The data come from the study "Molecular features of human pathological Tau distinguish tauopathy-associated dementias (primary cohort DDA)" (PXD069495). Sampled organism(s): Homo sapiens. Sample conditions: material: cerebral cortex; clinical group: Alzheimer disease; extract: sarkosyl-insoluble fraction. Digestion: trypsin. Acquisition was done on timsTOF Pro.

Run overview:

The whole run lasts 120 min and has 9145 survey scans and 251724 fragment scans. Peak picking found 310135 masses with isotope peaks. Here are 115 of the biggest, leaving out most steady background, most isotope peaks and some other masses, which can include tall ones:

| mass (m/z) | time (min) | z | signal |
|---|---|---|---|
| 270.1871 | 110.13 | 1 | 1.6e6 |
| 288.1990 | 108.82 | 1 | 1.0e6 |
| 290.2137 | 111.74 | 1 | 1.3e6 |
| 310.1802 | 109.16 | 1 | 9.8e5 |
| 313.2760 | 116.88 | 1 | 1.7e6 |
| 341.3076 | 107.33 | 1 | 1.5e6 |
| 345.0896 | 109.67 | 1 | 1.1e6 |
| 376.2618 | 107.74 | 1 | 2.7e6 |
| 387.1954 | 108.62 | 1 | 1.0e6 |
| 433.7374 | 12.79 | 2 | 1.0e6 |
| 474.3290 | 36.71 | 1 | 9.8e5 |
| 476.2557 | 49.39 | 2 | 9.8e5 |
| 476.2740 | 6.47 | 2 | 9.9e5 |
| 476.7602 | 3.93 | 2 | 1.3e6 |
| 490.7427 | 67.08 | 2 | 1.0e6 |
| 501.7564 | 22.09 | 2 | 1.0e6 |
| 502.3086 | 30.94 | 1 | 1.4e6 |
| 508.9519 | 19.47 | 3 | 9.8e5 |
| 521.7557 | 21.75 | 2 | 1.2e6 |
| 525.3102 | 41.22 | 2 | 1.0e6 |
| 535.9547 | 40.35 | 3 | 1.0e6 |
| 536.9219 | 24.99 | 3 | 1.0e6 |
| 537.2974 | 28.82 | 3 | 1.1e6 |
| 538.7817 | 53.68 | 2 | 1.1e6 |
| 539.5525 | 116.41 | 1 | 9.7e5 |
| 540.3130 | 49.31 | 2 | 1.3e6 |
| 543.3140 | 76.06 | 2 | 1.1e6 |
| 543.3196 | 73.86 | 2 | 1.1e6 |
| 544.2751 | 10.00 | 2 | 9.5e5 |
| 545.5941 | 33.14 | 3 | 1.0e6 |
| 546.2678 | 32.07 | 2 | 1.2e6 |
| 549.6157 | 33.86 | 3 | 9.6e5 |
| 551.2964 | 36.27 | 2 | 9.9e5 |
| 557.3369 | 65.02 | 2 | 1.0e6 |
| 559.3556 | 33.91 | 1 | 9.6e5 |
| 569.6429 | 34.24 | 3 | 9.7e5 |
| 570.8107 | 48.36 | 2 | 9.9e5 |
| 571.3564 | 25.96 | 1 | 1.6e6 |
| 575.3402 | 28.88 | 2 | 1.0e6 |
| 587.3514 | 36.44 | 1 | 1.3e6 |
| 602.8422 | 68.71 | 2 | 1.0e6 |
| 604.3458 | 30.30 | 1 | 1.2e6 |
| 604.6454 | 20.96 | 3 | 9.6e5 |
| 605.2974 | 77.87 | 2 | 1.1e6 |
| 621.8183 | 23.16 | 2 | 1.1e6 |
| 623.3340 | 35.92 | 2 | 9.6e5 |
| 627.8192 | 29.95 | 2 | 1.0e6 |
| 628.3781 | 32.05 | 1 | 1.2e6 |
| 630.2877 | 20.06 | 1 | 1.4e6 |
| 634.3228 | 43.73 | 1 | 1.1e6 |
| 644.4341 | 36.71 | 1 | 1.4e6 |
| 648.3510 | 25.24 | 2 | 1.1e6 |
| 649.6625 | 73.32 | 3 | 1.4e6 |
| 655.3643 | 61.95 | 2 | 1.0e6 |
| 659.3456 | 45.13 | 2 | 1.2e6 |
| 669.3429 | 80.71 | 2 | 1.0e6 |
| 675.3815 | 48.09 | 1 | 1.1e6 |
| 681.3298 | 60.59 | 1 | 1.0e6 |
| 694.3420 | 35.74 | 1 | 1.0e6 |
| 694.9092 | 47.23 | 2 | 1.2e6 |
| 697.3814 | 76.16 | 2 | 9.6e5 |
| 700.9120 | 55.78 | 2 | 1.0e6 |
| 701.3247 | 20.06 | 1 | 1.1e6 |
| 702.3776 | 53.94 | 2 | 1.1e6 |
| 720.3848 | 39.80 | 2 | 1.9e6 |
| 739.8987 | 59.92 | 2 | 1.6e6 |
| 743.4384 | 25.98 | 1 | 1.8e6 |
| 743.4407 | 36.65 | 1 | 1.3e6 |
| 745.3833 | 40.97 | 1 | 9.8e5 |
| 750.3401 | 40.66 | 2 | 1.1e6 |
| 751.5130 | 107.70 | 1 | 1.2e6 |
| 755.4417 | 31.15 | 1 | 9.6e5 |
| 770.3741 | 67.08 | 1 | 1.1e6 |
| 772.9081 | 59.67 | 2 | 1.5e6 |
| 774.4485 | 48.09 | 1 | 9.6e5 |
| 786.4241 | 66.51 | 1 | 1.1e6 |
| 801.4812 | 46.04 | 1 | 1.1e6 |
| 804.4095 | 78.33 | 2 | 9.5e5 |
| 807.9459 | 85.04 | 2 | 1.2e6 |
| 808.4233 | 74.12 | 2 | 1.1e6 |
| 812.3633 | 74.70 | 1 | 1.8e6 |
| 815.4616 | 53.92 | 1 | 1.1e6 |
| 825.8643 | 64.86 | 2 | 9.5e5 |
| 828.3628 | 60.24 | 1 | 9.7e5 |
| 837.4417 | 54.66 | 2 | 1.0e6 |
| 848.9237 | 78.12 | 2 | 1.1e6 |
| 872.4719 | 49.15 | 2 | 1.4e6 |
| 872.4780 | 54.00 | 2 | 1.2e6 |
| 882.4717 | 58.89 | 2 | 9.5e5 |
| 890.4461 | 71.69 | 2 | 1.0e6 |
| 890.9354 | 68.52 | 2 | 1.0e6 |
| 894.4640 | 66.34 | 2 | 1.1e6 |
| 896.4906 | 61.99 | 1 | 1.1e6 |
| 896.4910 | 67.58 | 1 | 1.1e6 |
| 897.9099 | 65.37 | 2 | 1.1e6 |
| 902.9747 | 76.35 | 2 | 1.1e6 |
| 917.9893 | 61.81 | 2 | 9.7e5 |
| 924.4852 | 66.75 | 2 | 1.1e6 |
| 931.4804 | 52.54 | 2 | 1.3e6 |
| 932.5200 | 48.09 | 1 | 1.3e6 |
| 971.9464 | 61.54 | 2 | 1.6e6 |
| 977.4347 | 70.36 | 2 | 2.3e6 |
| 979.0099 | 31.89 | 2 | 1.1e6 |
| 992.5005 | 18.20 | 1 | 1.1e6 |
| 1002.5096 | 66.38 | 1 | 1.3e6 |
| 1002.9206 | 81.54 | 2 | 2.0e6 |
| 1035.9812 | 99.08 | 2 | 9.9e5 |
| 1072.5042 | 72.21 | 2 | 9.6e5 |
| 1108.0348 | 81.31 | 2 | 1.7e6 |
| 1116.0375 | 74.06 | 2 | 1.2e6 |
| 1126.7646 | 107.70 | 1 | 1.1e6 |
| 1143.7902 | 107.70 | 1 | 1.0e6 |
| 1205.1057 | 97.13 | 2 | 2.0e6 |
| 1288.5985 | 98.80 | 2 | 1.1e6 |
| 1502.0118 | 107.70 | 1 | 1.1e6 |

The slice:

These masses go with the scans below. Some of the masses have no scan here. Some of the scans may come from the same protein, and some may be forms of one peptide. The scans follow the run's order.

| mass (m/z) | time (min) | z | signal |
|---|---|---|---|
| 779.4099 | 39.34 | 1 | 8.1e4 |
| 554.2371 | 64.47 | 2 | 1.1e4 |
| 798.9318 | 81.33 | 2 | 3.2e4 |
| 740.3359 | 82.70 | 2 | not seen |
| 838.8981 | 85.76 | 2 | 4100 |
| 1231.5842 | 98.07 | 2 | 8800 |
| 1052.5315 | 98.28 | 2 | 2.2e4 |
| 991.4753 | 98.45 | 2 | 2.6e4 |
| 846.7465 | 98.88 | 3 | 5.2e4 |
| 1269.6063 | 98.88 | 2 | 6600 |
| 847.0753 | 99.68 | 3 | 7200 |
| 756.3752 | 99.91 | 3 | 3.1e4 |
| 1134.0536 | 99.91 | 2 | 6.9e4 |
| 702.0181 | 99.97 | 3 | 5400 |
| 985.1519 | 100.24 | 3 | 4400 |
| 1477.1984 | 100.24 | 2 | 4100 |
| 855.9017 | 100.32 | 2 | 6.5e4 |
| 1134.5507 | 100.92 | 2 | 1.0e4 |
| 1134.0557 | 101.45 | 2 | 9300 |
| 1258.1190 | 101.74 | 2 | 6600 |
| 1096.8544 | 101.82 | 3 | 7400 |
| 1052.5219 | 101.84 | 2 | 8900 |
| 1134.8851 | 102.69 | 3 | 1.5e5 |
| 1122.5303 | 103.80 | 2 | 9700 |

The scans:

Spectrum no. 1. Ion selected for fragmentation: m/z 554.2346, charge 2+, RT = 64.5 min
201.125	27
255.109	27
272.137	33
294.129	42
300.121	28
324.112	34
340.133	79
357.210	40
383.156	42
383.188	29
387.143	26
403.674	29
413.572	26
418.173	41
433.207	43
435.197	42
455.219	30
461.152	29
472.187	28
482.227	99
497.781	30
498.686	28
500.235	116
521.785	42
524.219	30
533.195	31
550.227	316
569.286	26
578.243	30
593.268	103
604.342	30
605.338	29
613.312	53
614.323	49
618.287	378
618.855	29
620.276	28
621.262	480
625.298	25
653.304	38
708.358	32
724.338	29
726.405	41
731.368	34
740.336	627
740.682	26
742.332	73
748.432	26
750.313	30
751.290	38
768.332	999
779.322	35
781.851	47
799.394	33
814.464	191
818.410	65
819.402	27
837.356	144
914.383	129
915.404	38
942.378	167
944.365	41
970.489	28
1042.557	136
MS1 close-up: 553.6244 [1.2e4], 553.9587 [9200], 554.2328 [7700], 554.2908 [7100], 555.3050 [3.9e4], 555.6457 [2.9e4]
Peaks accounted for:
m/z 340.133: y2
m/z 272.137: b2
m/z 435.197: b3
m/z 550.227: b4
m/z 621.262: b5
m/z 768.332: b6
m/z 942.378: b7
m/z 255.109: b2-NH3
m/z 418.173: b3-NH3
m/z 533.195: b4-NH3
m/z 750.313: b6-H2O
m/z 593.268: a5
m/z 740.336: a6
m/z 914.383: a7
Putative IDs:
1. DRYDAFC(pam)F [almost certain]
From: Hyaluronan and proteoglycan link protein 2 (HAPLN2, Q9GZV7)

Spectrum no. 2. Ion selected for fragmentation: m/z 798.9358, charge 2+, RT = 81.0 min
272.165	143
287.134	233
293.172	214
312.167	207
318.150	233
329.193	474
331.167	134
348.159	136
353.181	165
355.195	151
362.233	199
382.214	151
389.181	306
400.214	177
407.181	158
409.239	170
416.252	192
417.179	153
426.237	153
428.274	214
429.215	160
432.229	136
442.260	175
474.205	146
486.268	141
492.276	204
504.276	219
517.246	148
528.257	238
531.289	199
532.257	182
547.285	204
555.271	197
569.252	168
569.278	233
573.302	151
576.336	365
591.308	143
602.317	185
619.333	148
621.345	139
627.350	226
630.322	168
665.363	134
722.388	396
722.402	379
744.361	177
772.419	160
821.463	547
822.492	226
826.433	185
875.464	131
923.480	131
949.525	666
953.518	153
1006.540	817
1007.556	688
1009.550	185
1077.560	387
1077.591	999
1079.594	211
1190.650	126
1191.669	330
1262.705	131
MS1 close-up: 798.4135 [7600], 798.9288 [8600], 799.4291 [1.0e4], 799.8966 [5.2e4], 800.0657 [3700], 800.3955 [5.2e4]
Peaks accounted for:
m/z 329.193: y3
m/z 722.402: y6
m/z 821.463: y7
m/z 949.525: y8
m/z 1006.540: y9
m/z 1077.591: y10
m/z 1190.650: y11
m/z 591.308: b6
m/z 875.464: b9
m/z 312.167: y3-NH3
m/z 318.150: b3-H2O
m/z 389.181: b4-H2O
m/z 573.302: b6-H2O
m/z 630.322: b7-H2O
Putative IDs:
1. FTSALAGQVFFVPGR [almost certain]
From: Hyaluronan and proteoglycan link protein 2 (HAPLN2, Q9GZV7)

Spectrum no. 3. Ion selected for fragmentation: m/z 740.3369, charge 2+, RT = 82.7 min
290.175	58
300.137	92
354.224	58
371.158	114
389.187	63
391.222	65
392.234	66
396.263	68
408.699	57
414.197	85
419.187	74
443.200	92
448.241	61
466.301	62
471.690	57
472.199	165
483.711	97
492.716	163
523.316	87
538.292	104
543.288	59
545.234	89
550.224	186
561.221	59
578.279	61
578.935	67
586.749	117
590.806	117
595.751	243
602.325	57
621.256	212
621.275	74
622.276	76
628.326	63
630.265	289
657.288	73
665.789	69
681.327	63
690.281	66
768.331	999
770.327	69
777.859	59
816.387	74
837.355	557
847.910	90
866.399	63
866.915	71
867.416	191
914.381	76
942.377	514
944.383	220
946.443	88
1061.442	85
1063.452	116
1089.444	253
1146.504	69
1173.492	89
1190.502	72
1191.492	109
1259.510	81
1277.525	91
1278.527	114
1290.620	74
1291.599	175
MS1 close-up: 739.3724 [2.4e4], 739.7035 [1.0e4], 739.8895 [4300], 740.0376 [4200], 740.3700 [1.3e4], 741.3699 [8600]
Relative to scan 1, the neutral mass is about 372.20 Da heavier. Recurring here: that scan's b4, b5, b6 and b7.
Peaks accounted for:
m/z 290.175: y3
m/z 391.222: y4
m/z 538.292: y5
m/z 550.224: b4
m/z 621.256: b5
m/z 768.331: b6
m/z 942.377: b7
m/z 471.690: b7^2+
m/z 1089.444: b8
m/z 545.234: b8^2+
m/z 1190.502: b9
m/z 595.751: b9^2+
m/z 1277.525: b10
m/z 586.749: b9-H2O^2+
m/z 1259.510: b10-H2O
m/z 630.265: b10-H2O^2+
m/z 665.789: b11-H2O^2+
m/z 914.381: a7
m/z 1278.527: b10 isotope
Putative IDs:
1. DRYDAFC(pam)FTSAL [almost certain]
From: Hyaluronan and proteoglycan link protein 2 (HAPLN2, Q9GZV7)

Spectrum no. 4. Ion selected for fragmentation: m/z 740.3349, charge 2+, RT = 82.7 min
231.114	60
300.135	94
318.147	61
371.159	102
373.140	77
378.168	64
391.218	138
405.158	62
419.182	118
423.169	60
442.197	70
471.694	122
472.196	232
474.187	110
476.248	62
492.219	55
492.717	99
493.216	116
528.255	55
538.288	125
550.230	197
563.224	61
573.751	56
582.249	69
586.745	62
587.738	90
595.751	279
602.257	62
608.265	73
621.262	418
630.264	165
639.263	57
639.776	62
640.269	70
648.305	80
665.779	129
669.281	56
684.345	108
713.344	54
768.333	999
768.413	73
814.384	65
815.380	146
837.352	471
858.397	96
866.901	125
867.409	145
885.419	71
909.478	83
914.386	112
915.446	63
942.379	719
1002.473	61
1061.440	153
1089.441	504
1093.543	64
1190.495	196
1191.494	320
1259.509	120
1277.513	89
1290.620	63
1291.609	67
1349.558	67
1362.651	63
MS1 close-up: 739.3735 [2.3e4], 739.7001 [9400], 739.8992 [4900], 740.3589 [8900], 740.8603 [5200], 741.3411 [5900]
The same precursor as scan 3 and at about the same time. The peaks in common include scan 3's b6, b7, b7^2+, b8, b9, b9^2+, y4 and y5.
Peaks accounted for:
m/z 391.218: y4
m/z 538.288: y5
m/z 550.230: b4
m/z 621.262: b5
m/z 768.333: b6
m/z 942.379: b7
m/z 471.694: b7^2+
m/z 1089.441: b8
m/z 1190.495: b9
m/z 595.751: b9^2+
m/z 639.263: b10^2+
m/z 586.745: b9-H2O^2+
m/z 1259.509: b10-H2O
m/z 630.264: b10-H2O^2+
m/z 665.779: b11-H2O^2+
m/z 914.386: a7
m/z 405.158: internal-C(pam)FT-H2O
m/z 423.169: internal-C(pam)FT
Putative IDs:
1. DRYDAFC(pam)FTSAL [almost certain]
From: Hyaluronan and proteoglycan link protein 2 (HAPLN2, Q9GZV7)

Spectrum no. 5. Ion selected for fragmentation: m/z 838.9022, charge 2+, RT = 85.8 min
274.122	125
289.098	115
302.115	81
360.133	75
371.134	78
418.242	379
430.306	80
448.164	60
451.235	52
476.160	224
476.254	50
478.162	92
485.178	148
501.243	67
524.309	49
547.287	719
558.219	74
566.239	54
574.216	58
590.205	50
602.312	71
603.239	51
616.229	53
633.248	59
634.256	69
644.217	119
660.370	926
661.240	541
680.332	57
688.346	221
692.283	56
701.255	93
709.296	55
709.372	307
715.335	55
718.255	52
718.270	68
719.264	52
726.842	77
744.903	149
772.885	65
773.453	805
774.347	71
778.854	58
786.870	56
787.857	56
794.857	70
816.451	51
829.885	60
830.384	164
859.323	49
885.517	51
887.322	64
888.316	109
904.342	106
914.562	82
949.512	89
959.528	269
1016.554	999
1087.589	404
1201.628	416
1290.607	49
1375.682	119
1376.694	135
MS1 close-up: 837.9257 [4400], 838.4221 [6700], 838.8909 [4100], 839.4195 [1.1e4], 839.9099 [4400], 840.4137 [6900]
Peaks accounted for:
m/z 418.242: y4
m/z 547.287: y5
m/z 660.370: y6
m/z 773.453: y7
m/z 959.528: y8
m/z 1016.554: y9
m/z 1087.589: y10
m/z 1201.628: y11
m/z 1375.682: y12
m/z 688.346: y12^2+
m/z 302.115: b2
m/z 476.160: b3
m/z 590.205: b4
m/z 661.240: b5
m/z 718.255: b6
m/z 904.342: b7
m/z 644.217: b5-NH3
m/z 887.322: b7-NH3
m/z 274.122: a2
m/z 448.164: a3
m/z 633.248: a5
m/z 829.885: precursor-H2O^2+
m/z 830.384: precursor-NH3^2+
m/z 289.098: internal-C(pam)N
m/z 360.133: internal-C(pam)NA
m/z 1376.694: y12 isotope
Putative IDs:
1. DWC(pam)NAGWLLEGSVR [almost certain]
From: Hyaluronan and proteoglycan link protein 2 (HAPLN2, Q9GZV7)

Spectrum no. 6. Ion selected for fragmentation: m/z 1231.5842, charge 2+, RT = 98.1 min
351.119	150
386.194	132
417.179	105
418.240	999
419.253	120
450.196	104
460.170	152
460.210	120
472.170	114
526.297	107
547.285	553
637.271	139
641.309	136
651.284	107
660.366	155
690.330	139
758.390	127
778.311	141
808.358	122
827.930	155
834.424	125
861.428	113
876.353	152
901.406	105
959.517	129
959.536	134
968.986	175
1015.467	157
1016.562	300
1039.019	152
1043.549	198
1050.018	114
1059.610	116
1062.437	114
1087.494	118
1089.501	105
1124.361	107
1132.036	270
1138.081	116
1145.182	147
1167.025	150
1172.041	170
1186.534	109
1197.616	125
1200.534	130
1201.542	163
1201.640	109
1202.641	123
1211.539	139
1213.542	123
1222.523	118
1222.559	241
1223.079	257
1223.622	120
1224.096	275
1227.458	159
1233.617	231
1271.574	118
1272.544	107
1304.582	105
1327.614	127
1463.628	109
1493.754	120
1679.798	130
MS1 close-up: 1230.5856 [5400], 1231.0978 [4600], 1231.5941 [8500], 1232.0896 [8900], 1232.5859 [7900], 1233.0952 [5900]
Compared with scan 5, this peptide measures about 785.36 Da heavier. Shared peaks include that scan's y4, y5, y6, y8, y9 and y11. Shifted by that mass: that scan's b2 to 1087.494 (b9 here).
Peaks accounted for:
m/z 418.240: y4
m/z 547.285: y5
m/z 660.366: y6
m/z 959.536: y8
m/z 1016.562: y9
m/z 1201.640: y11
m/z 1132.036: y19^2+
m/z 901.406: b8
m/z 1087.494: b9
m/z 1222.559: precursor-H2O^2+
m/z 1223.079: precursor-NH3^2+
m/z 417.179: internal-WTE
m/z 1202.641: y11 isotope
Putative IDs:
1. QAWTEGLDWC(pam)NAGWLLEGSVR [highly likely]
From: Hyaluronan and proteoglycan link protein 2 (HAPLN2, Q9GZV7)

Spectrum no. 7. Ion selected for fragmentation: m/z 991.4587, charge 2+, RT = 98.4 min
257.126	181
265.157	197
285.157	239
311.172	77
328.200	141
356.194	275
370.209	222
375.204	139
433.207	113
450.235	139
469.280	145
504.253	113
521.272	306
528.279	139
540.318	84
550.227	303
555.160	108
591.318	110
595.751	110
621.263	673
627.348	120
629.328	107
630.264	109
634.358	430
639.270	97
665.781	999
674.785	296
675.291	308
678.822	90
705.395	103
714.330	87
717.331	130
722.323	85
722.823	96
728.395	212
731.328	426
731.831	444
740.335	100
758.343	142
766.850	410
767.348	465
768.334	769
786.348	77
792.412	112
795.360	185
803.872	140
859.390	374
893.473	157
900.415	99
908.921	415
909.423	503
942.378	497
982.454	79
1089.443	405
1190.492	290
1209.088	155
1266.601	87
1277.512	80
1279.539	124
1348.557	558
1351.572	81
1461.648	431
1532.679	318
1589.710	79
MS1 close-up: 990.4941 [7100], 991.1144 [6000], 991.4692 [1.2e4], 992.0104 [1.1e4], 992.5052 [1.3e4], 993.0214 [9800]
Against scan 3, the neutral mass is about 502.24 Da heavier. Recurring here: scan 3's b4, b5, b6, b7, b8, b9, b9^2+ and b10. Shifted by that mass: that scan's y4 to 893.473 (y9 here).
Peaks accounted for:
m/z 265.157: y2
m/z 450.235: y4
m/z 521.272: y5
m/z 634.358: y6
m/z 705.395: y7
m/z 893.473: y9
m/z 550.227: b4
m/z 621.263: b5
m/z 768.334: b6
m/z 942.378: b7
m/z 1089.443: b8
m/z 1190.492: b9
m/z 595.751: b9^2+
m/z 1277.512: b10
m/z 639.270: b10^2+
m/z 1348.557: b11
m/z 674.785: b11^2+
m/z 1461.648: b12
m/z 731.328: b12^2+
m/z 1532.679: b13
m/z 766.850: b13^2+
m/z 1589.710: b14
m/z 795.360: b14^2+
m/z 859.390: b15^2+
m/z 908.921: b16^2+
m/z 375.204: y3-H2O
m/z 433.207: y4-NH3
m/z 504.253: y5-NH3
m/z 630.264: b10-H2O^2+
m/z 665.781: b11-H2O^2+
m/z 722.323: b12-H2O^2+
m/z 722.823: b12-NH3^2+
m/z 758.343: b13-NH3^2+
m/z 786.348: b14-H2O^2+
m/z 900.415: b16-NH3^2+
m/z 740.335: a6
m/z 982.454: precursor-H2O^2+
m/z 257.126: internal-AGQ
m/z 285.157: internal-GQV
m/z 356.194: internal-AGQV
m/z 370.209: internal-LAGQ
m/z 675.291: b11^2+ isotope
m/z 731.831: b12^2+ isotope
m/z 767.348: b13^2+ isotope
m/z 909.423: b16^2+ isotope
Putative IDs:
1. DRYDAFC(pam)FTSALAGQVF [almost certain]
From: Hyaluronan and proteoglycan link protein 2 (HAPLN2, Q9GZV7)

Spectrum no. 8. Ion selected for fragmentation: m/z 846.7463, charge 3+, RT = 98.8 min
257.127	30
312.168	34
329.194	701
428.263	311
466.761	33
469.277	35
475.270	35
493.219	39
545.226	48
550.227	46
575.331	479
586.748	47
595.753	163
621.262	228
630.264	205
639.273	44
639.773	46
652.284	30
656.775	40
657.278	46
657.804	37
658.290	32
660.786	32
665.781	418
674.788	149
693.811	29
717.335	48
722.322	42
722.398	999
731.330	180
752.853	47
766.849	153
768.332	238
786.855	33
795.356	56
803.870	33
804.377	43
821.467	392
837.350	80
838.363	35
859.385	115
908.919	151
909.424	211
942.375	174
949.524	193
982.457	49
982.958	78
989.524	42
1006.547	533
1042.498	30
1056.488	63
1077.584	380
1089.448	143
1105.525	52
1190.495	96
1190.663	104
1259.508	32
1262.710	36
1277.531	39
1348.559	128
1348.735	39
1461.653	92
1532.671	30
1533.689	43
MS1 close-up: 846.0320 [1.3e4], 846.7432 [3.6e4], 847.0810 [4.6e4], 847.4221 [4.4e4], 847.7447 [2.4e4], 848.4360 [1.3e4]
Compared with scan 7, this peptide measures about 556.31 Da heavier. The peaks in common include scan 7's b11^2+, b12, b12^2+, b13, b13^2+, b14^2+, b15^2+ and b16^2+. Moved by the same mass: scan 7's y2 to 821.467 (y7 here), y4 to 1006.547 (y9 here), y5 to 1077.584 (y10 here), y6 to 1190.663 (y11 here).
Peaks accounted for:
m/z 329.194: y3
m/z 428.263: y4
m/z 575.331: y5
m/z 722.398: y6
m/z 821.467: y7
m/z 949.524: y8
m/z 475.270: y8^2+
m/z 1006.547: y9
m/z 1077.584: y10
m/z 1190.663: y11
m/z 1348.735: y13
m/z 550.227: b4
m/z 621.262: b5
m/z 768.332: b6
m/z 942.375: b7
m/z 1089.448: b8
m/z 545.226: b8^2+
m/z 1190.495: b9
m/z 595.753: b9^2+
m/z 1277.531: b10
m/z 639.273: b10^2+
m/z 1348.559: b11
m/z 674.788: b11^2+
m/z 1461.653: b12
m/z 731.330: b12^2+
m/z 1532.671: b13
m/z 766.849: b13^2+
m/z 795.356: b14^2+
m/z 859.385: b15^2+
m/z 908.919: b16^2+
m/z 982.457: b17^2+
m/z 1105.525: b19^2+
m/z 312.168: y3-NH3
m/z 466.761: y8-NH3^2+
m/z 989.524: y9-NH3
m/z 586.748: b9-H2O^2+
m/z 1259.508: b10-H2O
m/z 630.264: b10-H2O^2+
m/z 665.781: b11-H2O^2+
m/z 722.322: b12-H2O^2+
m/z 786.855: b14-NH3^2+
m/z 257.127: internal-AGQ
m/z 639.773: b10^2+ isotope
m/z 909.424: b16^2+ isotope
m/z 982.958: b17^2+ isotope
Putative IDs:
1. DRYDAFC(pam)FTSALAGQVFFVPGR [almost certain]
From: Hyaluronan and proteoglycan link protein 2 (HAPLN2, Q9GZV7)

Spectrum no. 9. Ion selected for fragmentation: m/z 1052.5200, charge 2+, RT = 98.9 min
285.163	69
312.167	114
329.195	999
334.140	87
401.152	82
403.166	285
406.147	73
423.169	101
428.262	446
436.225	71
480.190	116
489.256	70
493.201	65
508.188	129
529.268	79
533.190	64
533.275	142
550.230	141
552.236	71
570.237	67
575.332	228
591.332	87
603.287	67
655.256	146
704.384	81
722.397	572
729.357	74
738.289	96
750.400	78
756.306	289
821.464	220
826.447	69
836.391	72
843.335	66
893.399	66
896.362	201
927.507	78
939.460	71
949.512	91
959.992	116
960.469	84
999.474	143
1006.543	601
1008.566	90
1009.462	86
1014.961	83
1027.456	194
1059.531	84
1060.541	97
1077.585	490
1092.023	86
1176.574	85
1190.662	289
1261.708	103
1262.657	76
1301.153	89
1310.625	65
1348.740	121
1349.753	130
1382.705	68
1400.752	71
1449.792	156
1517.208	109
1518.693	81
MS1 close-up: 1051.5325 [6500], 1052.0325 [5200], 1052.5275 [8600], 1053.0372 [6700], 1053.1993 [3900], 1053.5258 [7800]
Compared with scan 8, the neutral mass is about 434.19 Da lighter. Shared peaks include scan 8's y4, y5, y6, y7, y9, y10, y11 and y13. Moved by the same mass: that scan's b6 to 334.140 (b3 here), b7 to 508.188 (b4 here), b8 to 655.256 (b5 here), b9 to 756.306 (b6 here), b10 to 843.335 (b7 here).
Peaks accounted for:
m/z 329.195: y3
m/z 428.262: y4
m/z 575.332: y5
m/z 722.397: y6
m/z 821.464: y7
m/z 1006.543: y9
m/z 1077.585: y10
m/z 1190.662: y11
m/z 1261.708: y12
m/z 1348.740: y13
m/z 1449.792: y14
m/z 334.140: b3
m/z 508.188: b4
m/z 655.256: b5
m/z 756.306: b6
m/z 843.335: b7
m/z 1027.456: b9
m/z 312.167: y3-NH3
m/z 738.289: b6-H2O
m/z 896.362: b8-H2O
m/z 480.190: a4
m/z 423.169: internal-C(pam)FT
m/z 570.237: internal-FC(pam)FT
m/z 1349.753: y13 isotope
Putative IDs:
1. DAFC(pam)FTSALAGQVFFVPGR [almost certain]
From: Hyaluronan and proteoglycan link protein 2 (HAPLN2, Q9GZV7)

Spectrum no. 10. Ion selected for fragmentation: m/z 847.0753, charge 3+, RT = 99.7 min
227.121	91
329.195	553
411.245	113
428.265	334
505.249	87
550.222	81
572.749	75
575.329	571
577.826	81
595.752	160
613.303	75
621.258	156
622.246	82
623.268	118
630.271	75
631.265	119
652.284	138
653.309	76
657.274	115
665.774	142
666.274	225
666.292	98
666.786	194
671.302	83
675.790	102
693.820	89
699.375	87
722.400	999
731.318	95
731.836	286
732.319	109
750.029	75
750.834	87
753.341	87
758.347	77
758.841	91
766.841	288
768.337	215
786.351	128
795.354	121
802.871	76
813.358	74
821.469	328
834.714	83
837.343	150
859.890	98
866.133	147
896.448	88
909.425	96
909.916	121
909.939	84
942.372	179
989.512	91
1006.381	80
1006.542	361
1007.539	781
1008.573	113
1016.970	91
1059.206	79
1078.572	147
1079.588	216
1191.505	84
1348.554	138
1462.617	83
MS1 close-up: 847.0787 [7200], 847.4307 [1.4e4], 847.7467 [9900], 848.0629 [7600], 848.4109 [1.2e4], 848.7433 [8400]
Relative to scan 8, the neutral mass is about 0.99 Da heavier. The peaks in common include that scan's b12^2+, b13^2+, b14^2+, y3, y4, y5, y6 and y7. Shifted by that mass, divided by the ion's charge: that scan's b15^2+ to 859.890, b16^2+ to 909.425, y9 to 1007.539, y10 to 1078.572.
Peaks accounted for:
m/z 329.195: y3
m/z 428.265: y4
m/z 575.329: y5
m/z 722.400: y6
m/z 821.469: y7
m/z 411.245: y7^2+
m/z 1007.539: y9
m/z 1078.572: y10
m/z 550.222: b4
m/z 621.258: b5
m/z 768.337: b6
m/z 942.372: b7
m/z 595.752: b9^2+
m/z 1348.554: b11
m/z 731.318: b12^2+
m/z 766.841: b13^2+
m/z 795.354: b14^2+
m/z 859.890: b15^2+
m/z 909.425: b16^2+
m/z 630.271: b10-H2O^2+
m/z 665.774: b11-H2O^2+
m/z 666.274: b11-NH3^2+
m/z 758.347: b13-NH3^2+
m/z 786.351: b14-H2O^2+
Putative IDs:
1. DRYDAFC(pam)FTSALAGQ(deam)VFFVPGR [almost certain]
From: Hyaluronan and proteoglycan link protein 2 (HAPLN2, Q9GZV7)

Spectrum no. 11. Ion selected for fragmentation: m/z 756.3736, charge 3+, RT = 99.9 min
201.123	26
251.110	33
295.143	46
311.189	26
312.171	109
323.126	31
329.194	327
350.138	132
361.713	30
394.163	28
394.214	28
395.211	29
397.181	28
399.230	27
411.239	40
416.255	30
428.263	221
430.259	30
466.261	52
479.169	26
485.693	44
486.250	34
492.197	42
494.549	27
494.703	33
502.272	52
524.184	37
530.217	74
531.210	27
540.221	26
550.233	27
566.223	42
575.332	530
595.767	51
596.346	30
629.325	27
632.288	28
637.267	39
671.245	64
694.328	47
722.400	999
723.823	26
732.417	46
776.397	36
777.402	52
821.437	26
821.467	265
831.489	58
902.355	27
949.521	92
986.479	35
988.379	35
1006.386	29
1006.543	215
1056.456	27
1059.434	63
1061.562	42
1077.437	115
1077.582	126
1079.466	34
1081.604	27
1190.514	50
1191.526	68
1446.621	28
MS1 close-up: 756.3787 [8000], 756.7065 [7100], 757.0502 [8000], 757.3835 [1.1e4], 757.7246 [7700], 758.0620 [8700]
Against scan 9, this peptide measures about 163.07 Da heavier. Recurring here: scan 9's y3, y4, y5, y6, y7, y9 and y10. Moved by the same mass: that scan's b4 to 671.245 (b5 here), b7 to 1006.386 (b8 here), b9 to 1190.514 (b10 here).
Peaks accounted for:
m/z 329.194: y3
m/z 428.263: y4
m/z 575.332: y5
m/z 722.400: y6
m/z 821.467: y7
m/z 411.239: y7^2+
m/z 949.521: y8
m/z 1006.543: y9
m/z 1077.582: y10
m/z 350.138: b3
m/z 671.245: b5
m/z 1006.386: b8
m/z 1077.437: b9
m/z 1190.514: b10
m/z 1446.621: b13
m/z 312.171: y3-NH3
m/z 986.479: y18-NH3^2+
m/z 988.379: b8-H2O
m/z 1059.434: b9-H2O
m/z 295.143: internal-FF
m/z 394.214: internal-VFF
m/z 1191.526: b10 isotope
Putative IDs:
1. YDAFC(pam)FTSALAGQVFFVPGR [almost certain]
From: Hyaluronan and proteoglycan link protein 2 (HAPLN2, Q9GZV7)

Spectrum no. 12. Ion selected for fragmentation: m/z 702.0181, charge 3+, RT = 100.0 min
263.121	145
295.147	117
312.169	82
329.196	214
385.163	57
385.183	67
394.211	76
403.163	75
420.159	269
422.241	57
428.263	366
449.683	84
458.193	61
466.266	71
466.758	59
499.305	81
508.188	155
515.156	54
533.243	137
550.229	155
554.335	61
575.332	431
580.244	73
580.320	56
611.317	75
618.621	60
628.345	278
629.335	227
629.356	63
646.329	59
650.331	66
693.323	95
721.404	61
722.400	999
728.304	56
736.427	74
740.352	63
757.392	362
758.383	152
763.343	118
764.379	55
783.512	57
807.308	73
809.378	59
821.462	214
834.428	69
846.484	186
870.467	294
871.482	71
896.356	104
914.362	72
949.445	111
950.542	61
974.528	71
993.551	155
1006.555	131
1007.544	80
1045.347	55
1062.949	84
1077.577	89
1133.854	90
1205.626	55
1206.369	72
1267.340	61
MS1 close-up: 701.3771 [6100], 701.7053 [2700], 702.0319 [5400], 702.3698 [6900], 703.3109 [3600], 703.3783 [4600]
The same neutral mass as scan 9, in a different charge state. Recurring here: scan 9's b4, y3, y4, y5, y6, y7, y9 and y10.
Peaks accounted for:
m/z 329.196: y3
m/z 428.263: y4
m/z 575.332: y5
m/z 722.400: y6
m/z 821.462: y7
m/z 1006.555: y9
m/z 1077.577: y10
m/z 508.188: b4
m/z 914.362: b8
m/z 312.169: y3-NH3
m/z 466.758: y8-NH3^2+
m/z 896.356: b8-H2O
m/z 394.211: internal-VFF
Putative IDs:
1. DAFC(pam)FTSALAGQVFFVPGR [almost certain]
From: Hyaluronan and proteoglycan link protein 2 (HAPLN2, Q9GZV7)

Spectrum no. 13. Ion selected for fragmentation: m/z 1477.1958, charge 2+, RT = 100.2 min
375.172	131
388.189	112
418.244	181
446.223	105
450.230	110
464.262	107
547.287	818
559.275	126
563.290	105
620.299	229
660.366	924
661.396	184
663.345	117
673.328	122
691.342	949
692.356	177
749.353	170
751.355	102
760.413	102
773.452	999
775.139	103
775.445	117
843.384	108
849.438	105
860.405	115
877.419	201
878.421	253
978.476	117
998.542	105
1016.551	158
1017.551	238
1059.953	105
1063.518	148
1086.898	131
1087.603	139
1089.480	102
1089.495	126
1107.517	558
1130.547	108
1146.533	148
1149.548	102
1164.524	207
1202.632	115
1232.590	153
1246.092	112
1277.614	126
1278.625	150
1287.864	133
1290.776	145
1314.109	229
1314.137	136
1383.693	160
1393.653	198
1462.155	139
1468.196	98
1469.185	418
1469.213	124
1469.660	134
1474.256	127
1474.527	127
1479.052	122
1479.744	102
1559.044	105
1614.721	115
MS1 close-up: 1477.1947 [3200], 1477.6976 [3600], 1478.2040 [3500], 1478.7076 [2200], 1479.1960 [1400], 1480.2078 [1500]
Against scan 6, the neutral mass is about 491.22 Da heavier. The peaks in common include that scan's y4, y5, y6 and y9.
Peaks accounted for:
m/z 418.244: y4
m/z 547.287: y5
m/z 660.366: y6
m/z 773.452: y7
m/z 1016.551: y9
m/z 1087.603: y10
m/z 620.299: b5
m/z 691.342: b6
m/z 877.419: b7
m/z 978.476: b8
m/z 1107.517: b9
m/z 1164.524: b10
m/z 1277.614: b11
m/z 998.542: y9-H2O
m/z 673.328: b6-H2O
m/z 860.405: b7-NH3
m/z 1089.495: b9-H2O
m/z 1146.533: b10-H2O
m/z 663.345: a6
m/z 1468.196: precursor-H2O^2+
m/z 1278.625: b11 isotope
Putative IDs:
1. SQLYQAWTEGLDWC(pam)NAGWLLEGSVR [almost certain]
From: Hyaluronan and proteoglycan link protein 2 (HAPLN2, Q9GZV7)

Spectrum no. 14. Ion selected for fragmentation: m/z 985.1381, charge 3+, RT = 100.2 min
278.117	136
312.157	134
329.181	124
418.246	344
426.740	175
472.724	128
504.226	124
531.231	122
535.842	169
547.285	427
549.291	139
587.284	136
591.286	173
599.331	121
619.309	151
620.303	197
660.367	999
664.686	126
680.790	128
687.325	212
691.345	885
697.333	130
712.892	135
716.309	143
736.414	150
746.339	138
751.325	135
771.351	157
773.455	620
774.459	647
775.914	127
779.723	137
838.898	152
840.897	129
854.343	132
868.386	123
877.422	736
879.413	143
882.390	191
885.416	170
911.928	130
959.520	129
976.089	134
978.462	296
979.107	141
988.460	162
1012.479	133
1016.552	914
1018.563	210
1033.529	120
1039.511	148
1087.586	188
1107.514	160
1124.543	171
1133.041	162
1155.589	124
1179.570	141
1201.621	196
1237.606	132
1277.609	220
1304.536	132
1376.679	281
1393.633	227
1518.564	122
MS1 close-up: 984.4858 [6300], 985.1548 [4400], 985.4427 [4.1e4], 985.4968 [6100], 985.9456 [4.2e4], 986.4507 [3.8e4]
Same neutral mass as scan 13, in a different charge state and at about the same time. Recurring here: that scan's b9, b11, y4, y5, y6, y7, y9 and y10.
Peaks accounted for:
m/z 418.246: y4
m/z 547.285: y5
m/z 660.367: y6
m/z 773.455: y7
m/z 959.520: y8
m/z 1016.552: y9
m/z 1087.586: y10
m/z 1201.621: y11
m/z 838.898: y14^2+
m/z 988.460: y17^2+
m/z 329.181: b3
m/z 620.303: b5
m/z 691.345: b6
m/z 877.422: b7
m/z 978.462: b8
m/z 1107.514: b9
m/z 1277.609: b11
m/z 312.157: b3-NH3
Putative IDs:
1. SQLYQAWTEGLDWC(pam)NAGWLLEGSVR [almost certain]
From: Hyaluronan and proteoglycan link protein 2 (HAPLN2, Q9GZV7)

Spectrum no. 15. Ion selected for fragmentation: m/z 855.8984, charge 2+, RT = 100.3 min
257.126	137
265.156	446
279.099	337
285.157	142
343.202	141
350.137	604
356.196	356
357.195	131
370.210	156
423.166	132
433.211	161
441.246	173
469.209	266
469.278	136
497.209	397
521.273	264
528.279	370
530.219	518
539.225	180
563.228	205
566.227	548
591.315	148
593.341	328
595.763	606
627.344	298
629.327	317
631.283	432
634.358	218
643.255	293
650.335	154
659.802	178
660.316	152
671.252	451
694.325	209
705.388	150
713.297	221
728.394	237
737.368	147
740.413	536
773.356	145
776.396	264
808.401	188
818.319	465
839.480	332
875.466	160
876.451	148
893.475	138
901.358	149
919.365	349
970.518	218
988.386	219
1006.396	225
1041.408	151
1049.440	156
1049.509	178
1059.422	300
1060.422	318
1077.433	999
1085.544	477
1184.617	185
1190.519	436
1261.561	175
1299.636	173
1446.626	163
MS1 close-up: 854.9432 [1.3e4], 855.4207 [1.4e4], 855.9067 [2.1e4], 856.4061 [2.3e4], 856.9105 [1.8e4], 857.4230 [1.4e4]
Relative to scan 7, this peptide measures about 271.12 Da lighter. The peaks in common include that scan's y2, y5, y6, y7 and y9. Moved by the same mass: scan 7's b4 to 279.099 (b2 here), b5 to 350.137 (b3 here), b6 to 497.209 (b4 here), b7 to 671.252 (b5 here), b8 to 818.319 (b6 here).
Peaks accounted for:
m/z 265.156: y2
m/z 521.273: y5
m/z 634.358: y6
m/z 705.388: y7
m/z 893.475: y9
m/z 279.099: b2
m/z 350.137: b3
m/z 497.209: b4
m/z 671.252: b5
m/z 818.319: b6
m/z 919.365: b7
m/z 1006.396: b8
m/z 1077.433: b9
m/z 1190.519: b10
m/z 1261.561: b11
m/z 1446.626: b13
m/z 433.211: y4-NH3
m/z 875.466: y9-H2O
m/z 876.451: y9-NH3
m/z 901.358: b7-H2O
m/z 988.386: b8-H2O
m/z 1059.422: b9-H2O
m/z 469.209: a4
m/z 643.255: a5
m/z 1049.440: a9
m/z 257.126: internal-AGQ
m/z 285.157: internal-GQV
m/z 356.196: internal-AGQV
m/z 370.210: internal-LAGQ
m/z 1060.422: b9-H2O isotope
Putative IDs:
1. YDAFC(pam)FTSALAGQVF [almost certain]
From: Hyaluronan and proteoglycan link protein 2 (HAPLN2, Q9GZV7)

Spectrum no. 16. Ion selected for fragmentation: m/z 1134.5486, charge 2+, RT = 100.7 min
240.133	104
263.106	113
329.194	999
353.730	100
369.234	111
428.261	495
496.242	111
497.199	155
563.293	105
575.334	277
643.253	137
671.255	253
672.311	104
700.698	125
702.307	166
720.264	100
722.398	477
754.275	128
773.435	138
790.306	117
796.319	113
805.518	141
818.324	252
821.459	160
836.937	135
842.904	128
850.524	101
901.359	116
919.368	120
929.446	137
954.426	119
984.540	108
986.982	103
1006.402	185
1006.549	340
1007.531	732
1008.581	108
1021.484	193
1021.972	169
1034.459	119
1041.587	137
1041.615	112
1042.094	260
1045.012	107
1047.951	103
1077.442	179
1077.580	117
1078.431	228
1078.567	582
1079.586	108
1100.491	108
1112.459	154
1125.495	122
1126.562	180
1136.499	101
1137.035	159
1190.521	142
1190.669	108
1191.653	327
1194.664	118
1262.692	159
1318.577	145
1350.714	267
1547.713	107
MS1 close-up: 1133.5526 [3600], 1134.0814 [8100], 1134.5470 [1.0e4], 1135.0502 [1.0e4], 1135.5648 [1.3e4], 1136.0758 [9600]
Against scan 11, the neutral mass is about 0.98 Da heavier. Recurring here: scan 11's b8, b9, b10, y3, y4, y5, y6 and y7. Moved by the same mass: scan 11's y9 to 1007.531, y10 to 1078.567.
Peaks accounted for:
m/z 329.194: y3
m/z 428.261: y4
m/z 575.334: y5
m/z 722.398: y6
m/z 821.459: y7
m/z 1007.531: y9
m/z 1078.567: y10
m/z 1191.653: y11
m/z 1262.692: y12
m/z 497.199: b4
m/z 671.255: b5
m/z 818.324: b6
m/z 919.368: b7
m/z 1006.402: b8
m/z 1077.442: b9
m/z 1190.521: b10
m/z 1318.577: b12
m/z 986.982: y18-NH3^2+
m/z 901.359: b7-H2O
m/z 643.253: a5
Putative IDs:
1. YDAFC(pam)FTSALAGQ(deam)VFFVPGR [highly likely]
From: Hyaluronan and proteoglycan link protein 2 (HAPLN2, Q9GZV7)

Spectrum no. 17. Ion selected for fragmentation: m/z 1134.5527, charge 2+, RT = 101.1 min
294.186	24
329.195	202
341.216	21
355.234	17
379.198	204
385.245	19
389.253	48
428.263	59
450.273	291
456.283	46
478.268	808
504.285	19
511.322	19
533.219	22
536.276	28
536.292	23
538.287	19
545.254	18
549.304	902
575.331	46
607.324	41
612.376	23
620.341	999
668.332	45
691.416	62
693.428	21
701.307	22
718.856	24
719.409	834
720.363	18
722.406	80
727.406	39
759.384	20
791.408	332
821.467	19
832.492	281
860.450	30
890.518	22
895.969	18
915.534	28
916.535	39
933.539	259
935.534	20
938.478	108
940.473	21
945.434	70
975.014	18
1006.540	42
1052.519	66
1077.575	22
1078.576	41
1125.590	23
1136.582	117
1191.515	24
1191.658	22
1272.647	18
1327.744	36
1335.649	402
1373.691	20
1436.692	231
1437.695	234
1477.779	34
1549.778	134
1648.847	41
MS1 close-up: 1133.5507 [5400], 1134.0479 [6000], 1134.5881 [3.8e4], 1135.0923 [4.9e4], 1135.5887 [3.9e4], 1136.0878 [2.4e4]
Peaks accounted for:
m/z 329.195: y3
m/z 428.263: y4
m/z 575.331: y5
m/z 722.406: y6
m/z 821.467: y7
m/z 1078.576: y10
m/z 1191.658: y11
Putative IDs:
1. YDAFC(pam)FTSALAGQ(deam)VFFVPGR [less likely]
2. YDAFC(pam)FTSALAGQVFFVPGR with an M+1 precursor [less likely]
The extra dalton could be deamidation or an isotope peak.
From: Hyaluronan and proteoglycan link protein 2 (HAPLN2, Q9GZV7), if the peptide is right

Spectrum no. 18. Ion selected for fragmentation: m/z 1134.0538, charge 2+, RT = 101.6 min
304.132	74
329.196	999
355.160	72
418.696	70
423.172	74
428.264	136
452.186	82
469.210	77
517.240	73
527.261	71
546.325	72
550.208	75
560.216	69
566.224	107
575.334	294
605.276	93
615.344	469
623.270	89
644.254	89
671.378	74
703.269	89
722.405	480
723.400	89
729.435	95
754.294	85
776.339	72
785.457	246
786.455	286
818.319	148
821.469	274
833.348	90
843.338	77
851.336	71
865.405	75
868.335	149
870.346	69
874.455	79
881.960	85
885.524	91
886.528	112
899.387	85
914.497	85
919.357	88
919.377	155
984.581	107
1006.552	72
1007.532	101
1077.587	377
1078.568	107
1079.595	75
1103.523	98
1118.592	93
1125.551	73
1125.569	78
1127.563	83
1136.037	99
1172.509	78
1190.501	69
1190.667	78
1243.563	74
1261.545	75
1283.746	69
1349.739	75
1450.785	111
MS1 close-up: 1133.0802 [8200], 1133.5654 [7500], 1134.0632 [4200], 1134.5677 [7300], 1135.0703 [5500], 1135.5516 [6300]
Same neutral mass as scan 11, in a different charge state, but 2 min later. The peaks in common include scan 11's b10, y3, y4, y5, y6, y7, y9 and y10.
Peaks accounted for:
m/z 329.196: y3
m/z 428.264: y4
m/z 575.334: y5
m/z 722.405: y6
m/z 821.469: y7
m/z 1006.552: y9
m/z 1077.587: y10
m/z 1190.667: y11
m/z 818.319: b6
m/z 919.357: b7
m/z 1190.501: b10
m/z 1261.545: b11
m/z 1172.509: b10-H2O
m/z 1243.563: b11-H2O
m/z 1125.551: precursor-NH3^2+
m/z 423.172: internal-C(pam)FT
Putative IDs:
1. YDAFC(pam)FTSALAGQVFFVPGR [almost certain]
From: Hyaluronan and proteoglycan link protein 2 (HAPLN2, Q9GZV7)

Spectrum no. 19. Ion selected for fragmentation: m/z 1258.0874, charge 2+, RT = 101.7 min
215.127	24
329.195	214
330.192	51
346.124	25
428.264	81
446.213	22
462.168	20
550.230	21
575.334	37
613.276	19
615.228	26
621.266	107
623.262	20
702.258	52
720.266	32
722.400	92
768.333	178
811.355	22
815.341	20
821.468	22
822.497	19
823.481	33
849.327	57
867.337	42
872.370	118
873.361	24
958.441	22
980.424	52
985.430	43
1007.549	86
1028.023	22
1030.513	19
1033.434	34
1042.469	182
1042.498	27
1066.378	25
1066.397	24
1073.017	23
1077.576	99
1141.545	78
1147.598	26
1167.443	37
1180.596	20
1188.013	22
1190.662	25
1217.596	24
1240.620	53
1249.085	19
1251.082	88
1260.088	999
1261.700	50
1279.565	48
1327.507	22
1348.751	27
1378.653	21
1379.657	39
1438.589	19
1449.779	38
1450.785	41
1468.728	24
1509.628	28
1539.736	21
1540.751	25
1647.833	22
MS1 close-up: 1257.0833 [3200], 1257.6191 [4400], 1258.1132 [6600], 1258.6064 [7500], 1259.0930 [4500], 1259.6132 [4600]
Relative to scan 8, this peptide measures about 23.06 Da lighter. Recurring here: that scan's y3, y4, y5, y6, y7, y10, y11 and y13. Shifted by that mass: that scan's b8 to 1066.397, b9 to 1167.443, b12 to 1438.589, b13 to 1509.628.
Peaks accounted for:
m/z 329.195: y3
m/z 428.264: y4
m/z 575.334: y5
m/z 722.400: y6
m/z 821.468: y7
m/z 1077.576: y10
m/z 1190.662: y11
m/z 1261.700: y12
m/z 1348.751: y13
m/z 1449.779: y14
m/z 550.230: b4
m/z 621.266: b5
m/z 768.333: b6
m/z 1066.397: b8
m/z 1167.443: b9
m/z 1438.589: b12
m/z 1509.628: b13
m/z 1249.085: precursor-H2O^2+
m/z 1450.785: y14 isotope
Putative IDs:
1. DRYDAFC(triox)FTSALAGQVFFVPGR [highly likely]
From: Hyaluronan and proteoglycan link protein 2 (HAPLN2, Q9GZV7)

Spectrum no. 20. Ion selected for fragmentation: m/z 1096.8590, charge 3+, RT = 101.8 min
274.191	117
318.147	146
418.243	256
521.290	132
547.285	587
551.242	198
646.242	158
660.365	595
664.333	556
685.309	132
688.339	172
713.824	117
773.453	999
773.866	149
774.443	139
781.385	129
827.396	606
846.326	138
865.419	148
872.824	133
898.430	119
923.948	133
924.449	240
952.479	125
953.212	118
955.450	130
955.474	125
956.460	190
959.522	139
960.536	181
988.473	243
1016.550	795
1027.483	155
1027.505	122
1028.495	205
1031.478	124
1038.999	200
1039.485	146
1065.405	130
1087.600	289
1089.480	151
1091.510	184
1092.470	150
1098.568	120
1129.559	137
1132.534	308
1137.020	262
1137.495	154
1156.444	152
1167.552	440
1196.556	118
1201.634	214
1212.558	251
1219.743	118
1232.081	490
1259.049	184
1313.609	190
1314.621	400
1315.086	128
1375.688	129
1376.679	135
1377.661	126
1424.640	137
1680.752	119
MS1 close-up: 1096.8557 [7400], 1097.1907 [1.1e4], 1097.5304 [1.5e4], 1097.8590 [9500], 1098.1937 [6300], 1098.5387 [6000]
Against scan 14, the neutral mass is about 335.16 Da heavier. The peaks in common include scan 14's y5, y6, y7, y8, y9, y10, y11 and y17^2+. Moved by the same mass: scan 14's b3 to 664.333 (b6 here), b5 to 955.450 (b8 here), b7 to 1212.558 (b10 here), b8 to 1313.609 (b11 here).
Peaks accounted for:
m/z 274.191: y2
m/z 418.243: y4
m/z 547.285: y5
m/z 660.365: y6
m/z 773.453: y7
m/z 959.522: y8
m/z 1016.550: y9
m/z 1087.600: y10
m/z 1201.634: y11
m/z 1375.688: y12
m/z 688.339: y12^2+
m/z 781.385: y13^2+
m/z 923.948: y16^2+
m/z 988.473: y17^2+
m/z 1038.999: y18^2+
m/z 1167.552: y20^2+
m/z 1039.485: y26^3+
m/z 551.242: b5
m/z 664.333: b6
m/z 827.396: b7
m/z 955.450: b8
m/z 1212.558: b10
m/z 1313.609: b11
m/z 318.147: b3-H2O
m/z 1424.640: b12-H2O
m/z 924.449: y16^2+ isotope
Putative IDs:
1. ATYSQLYQAWTEGLDWC(pam)NAGWLLEGSVR [almost certain]
From: Hyaluronan and proteoglycan link protein 2 (HAPLN2, Q9GZV7)

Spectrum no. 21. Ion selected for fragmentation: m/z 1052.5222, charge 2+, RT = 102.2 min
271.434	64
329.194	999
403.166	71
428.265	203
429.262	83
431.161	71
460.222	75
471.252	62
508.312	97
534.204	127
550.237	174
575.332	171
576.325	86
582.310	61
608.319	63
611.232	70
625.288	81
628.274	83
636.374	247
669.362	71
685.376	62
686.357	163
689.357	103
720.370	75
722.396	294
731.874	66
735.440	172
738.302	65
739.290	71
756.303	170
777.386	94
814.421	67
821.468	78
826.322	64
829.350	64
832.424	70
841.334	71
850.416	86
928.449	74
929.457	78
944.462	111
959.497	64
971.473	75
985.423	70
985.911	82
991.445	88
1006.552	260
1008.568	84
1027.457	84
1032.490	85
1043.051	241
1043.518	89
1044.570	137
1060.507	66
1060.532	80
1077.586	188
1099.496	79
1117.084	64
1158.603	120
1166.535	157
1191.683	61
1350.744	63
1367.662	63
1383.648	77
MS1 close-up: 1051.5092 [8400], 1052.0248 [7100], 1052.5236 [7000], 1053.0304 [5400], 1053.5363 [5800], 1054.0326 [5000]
The same neutral mass as scan 12, in a different charge state, but 2 min later. The peaks in common include that scan's y3, y4, y5, y6, y7, y9 and y10.
Peaks accounted for:
m/z 329.194: y3
m/z 428.265: y4
m/z 575.332: y5
m/z 722.396: y6
m/z 821.468: y7
m/z 1006.552: y9
m/z 1077.586: y10
m/z 959.497: y17^2+
m/z 756.303: b6
m/z 1027.457: b9
m/z 738.302: b6-H2O
m/z 1043.518: precursor-H2O^2+
Putative IDs:
1. DAFC(pam)FTSALAGQVFFVPGR [almost certain]
From: Hyaluronan and proteoglycan link protein 2 (HAPLN2, Q9GZV7)

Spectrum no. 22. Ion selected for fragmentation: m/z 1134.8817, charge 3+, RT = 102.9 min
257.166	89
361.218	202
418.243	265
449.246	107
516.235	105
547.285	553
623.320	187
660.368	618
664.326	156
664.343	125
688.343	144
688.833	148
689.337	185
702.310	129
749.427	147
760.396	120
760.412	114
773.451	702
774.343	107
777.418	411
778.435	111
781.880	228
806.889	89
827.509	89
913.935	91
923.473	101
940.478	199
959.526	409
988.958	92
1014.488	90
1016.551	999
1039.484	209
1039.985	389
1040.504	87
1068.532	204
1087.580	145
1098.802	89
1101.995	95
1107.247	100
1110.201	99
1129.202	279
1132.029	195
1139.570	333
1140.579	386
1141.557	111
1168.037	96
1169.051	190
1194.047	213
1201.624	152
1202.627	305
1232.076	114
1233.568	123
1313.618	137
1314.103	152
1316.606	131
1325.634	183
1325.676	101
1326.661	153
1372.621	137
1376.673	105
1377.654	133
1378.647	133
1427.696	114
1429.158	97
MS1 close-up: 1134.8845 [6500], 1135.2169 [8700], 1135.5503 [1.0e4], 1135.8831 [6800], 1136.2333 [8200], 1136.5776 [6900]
Relative to scan 20, the neutral mass is about 114.07 Da heavier. Shared peaks include that scan's y4, y5, y6, y7, y8, y9 and y10.
Peaks accounted for:
m/z 361.218: y3
m/z 418.243: y4
m/z 547.285: y5
m/z 660.368: y6
m/z 773.451: y7
m/z 959.526: y8
m/z 1016.551: y9
m/z 1087.580: y10
m/z 1202.627: y11
m/z 1376.673: y12
m/z 688.833: y12^2+
m/z 781.880: y13^2+
m/z 988.958: y17^2+
m/z 1039.484: y18^2+
m/z 1168.037: y20^2+
m/z 1232.076: y21^2+
m/z 1313.618: y22^2+
m/z 449.246: b4
m/z 664.326: b6
m/z 777.418: b7
m/z 940.478: b8
m/z 1068.532: b9
m/z 1139.570: b10
m/z 1325.634: b11
m/z 257.166: y2-NH3
m/z 760.396: b7-NH3
m/z 1129.202: precursor-NH3^3+
m/z 689.337: y12^2+ isotope
m/z 1039.985: y18^2+ isotope
m/z 1140.579: b10 isotope
Putative IDs:
1. LATYSQLYQAWTEGLDWC(pam)N(deam)AGWLLEGSVR [highly likely]
From: Hyaluronan and proteoglycan link protein 2 (HAPLN2, Q9GZV7)

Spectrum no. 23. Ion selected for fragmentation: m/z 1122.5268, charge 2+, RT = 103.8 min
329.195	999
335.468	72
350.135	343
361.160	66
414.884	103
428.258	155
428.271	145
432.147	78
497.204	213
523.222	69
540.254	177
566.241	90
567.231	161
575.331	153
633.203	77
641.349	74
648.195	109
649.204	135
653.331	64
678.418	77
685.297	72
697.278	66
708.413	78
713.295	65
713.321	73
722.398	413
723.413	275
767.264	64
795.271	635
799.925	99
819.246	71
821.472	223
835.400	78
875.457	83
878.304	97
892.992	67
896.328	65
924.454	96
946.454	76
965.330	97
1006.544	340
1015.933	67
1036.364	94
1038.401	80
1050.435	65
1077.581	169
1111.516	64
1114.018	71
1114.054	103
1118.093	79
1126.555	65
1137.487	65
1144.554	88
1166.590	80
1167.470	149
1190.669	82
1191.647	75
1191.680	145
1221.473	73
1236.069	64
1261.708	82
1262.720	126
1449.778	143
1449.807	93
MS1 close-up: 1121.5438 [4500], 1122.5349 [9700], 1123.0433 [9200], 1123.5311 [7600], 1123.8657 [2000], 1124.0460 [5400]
Against scan 18, the neutral mass is about 23.05 Da lighter. The peaks in common include scan 18's y3, y4, y5, y6, y7, y9, y10 and y11. Moved by the same mass: that scan's b6 to 795.271, b10 to 1167.470.
Peaks accounted for:
m/z 329.195: y3
m/z 428.258: y4
m/z 575.331: y5
m/z 722.398: y6
m/z 821.472: y7
m/z 1006.544: y9
m/z 1077.581: y10
m/z 1190.669: y11
m/z 1261.708: y12
m/z 1449.778: y14
m/z 350.135: b3
m/z 497.204: b4
m/z 648.195: b5
m/z 795.271: b6
m/z 896.328: b7
m/z 1167.470: b10
m/z 878.304: b7-H2O
m/z 965.330: b8-H2O
m/z 1036.364: b9-H2O
m/z 1114.018: precursor-NH3^2+
m/z 1262.720: y12 isotope
Putative IDs:
1. YDAFC(triox)FTSALAGQVFFVPGR [highly likely]
From: Hyaluronan and proteoglycan link protein 2 (HAPLN2, Q9GZV7)

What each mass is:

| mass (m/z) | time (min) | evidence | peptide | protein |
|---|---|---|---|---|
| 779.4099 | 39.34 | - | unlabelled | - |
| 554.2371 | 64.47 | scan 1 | DRYDAFC(pam)F | HAPLN2 |
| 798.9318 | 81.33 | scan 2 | FTSALAGQVFFVPGR | HAPLN2 |
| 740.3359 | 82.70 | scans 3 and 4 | DRYDAFC(pam)FTSAL | HAPLN2 |
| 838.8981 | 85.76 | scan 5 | DWC(pam)NAGWLLEGSVR | HAPLN2 |
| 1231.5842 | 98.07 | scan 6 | QAWTEGLDWC(pam)NAGWLLEGSVR | HAPLN2 |
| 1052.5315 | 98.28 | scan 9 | DAFC(pam)FTSALAGQVFFVPGR | HAPLN2 |
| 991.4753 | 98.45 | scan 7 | DRYDAFC(pam)FTSALAGQVF | HAPLN2 |
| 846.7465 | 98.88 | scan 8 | DRYDAFC(pam)FTSALAGQVFFVPGR | HAPLN2 |
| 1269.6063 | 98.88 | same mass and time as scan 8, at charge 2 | DRYDAFC(pam)FTSALAGQVFFVPGR | HAPLN2 |
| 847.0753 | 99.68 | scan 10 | DRYDAFC(pam)FTSALAGQ(deam)VFFVPGR | HAPLN2 |
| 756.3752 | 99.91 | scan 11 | YDAFC(pam)FTSALAGQVFFVPGR | HAPLN2 |
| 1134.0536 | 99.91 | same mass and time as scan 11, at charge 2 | YDAFC(pam)FTSALAGQVFFVPGR | HAPLN2 |
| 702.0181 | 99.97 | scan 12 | DAFC(pam)FTSALAGQVFFVPGR | HAPLN2 |
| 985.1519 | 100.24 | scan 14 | SQLYQAWTEGLDWC(pam)NAGWLLEGSVR | HAPLN2 |
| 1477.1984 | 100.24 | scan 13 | SQLYQAWTEGLDWC(pam)NAGWLLEGSVR | HAPLN2 |
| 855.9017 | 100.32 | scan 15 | YDAFC(pam)FTSALAGQVF | HAPLN2 |
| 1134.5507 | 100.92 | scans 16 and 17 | YDAFC(pam)FTSALAGQ(deam)VFFVPGR | HAPLN2 |
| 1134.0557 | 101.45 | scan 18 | YDAFC(pam)FTSALAGQVFFVPGR | HAPLN2 |
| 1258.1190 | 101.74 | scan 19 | DRYDAFC(triox)FTSALAGQVFFVPGR | HAPLN2 |
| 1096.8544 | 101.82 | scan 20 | ATYSQLYQAWTEGLDWC(pam)NAGWLLEGSVR | HAPLN2 |
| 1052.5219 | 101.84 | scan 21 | DAFC(pam)FTSALAGQVFFVPGR | HAPLN2 |
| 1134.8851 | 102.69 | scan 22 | LATYSQLYQAWTEGLDWC(pam)N(deam)AGWLLEGSVR | HAPLN2 |
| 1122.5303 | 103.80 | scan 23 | YDAFC(triox)FTSALAGQVFFVPGR | HAPLN2 |

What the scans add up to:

- Scans 1, 2, 3, 4, 5, 6, 7, 8, 9, 10, 11, 12, 13, 14, 15, 16, 18, 19, 20, 21, 22 and 23: 13 peptides of Hyaluronan and proteoglycan link protein 2 (HAPLN2, Q9GZV7). These scans cover residues 177-205 and 234-255 of its 340 residues. Scan 17 may belong here too.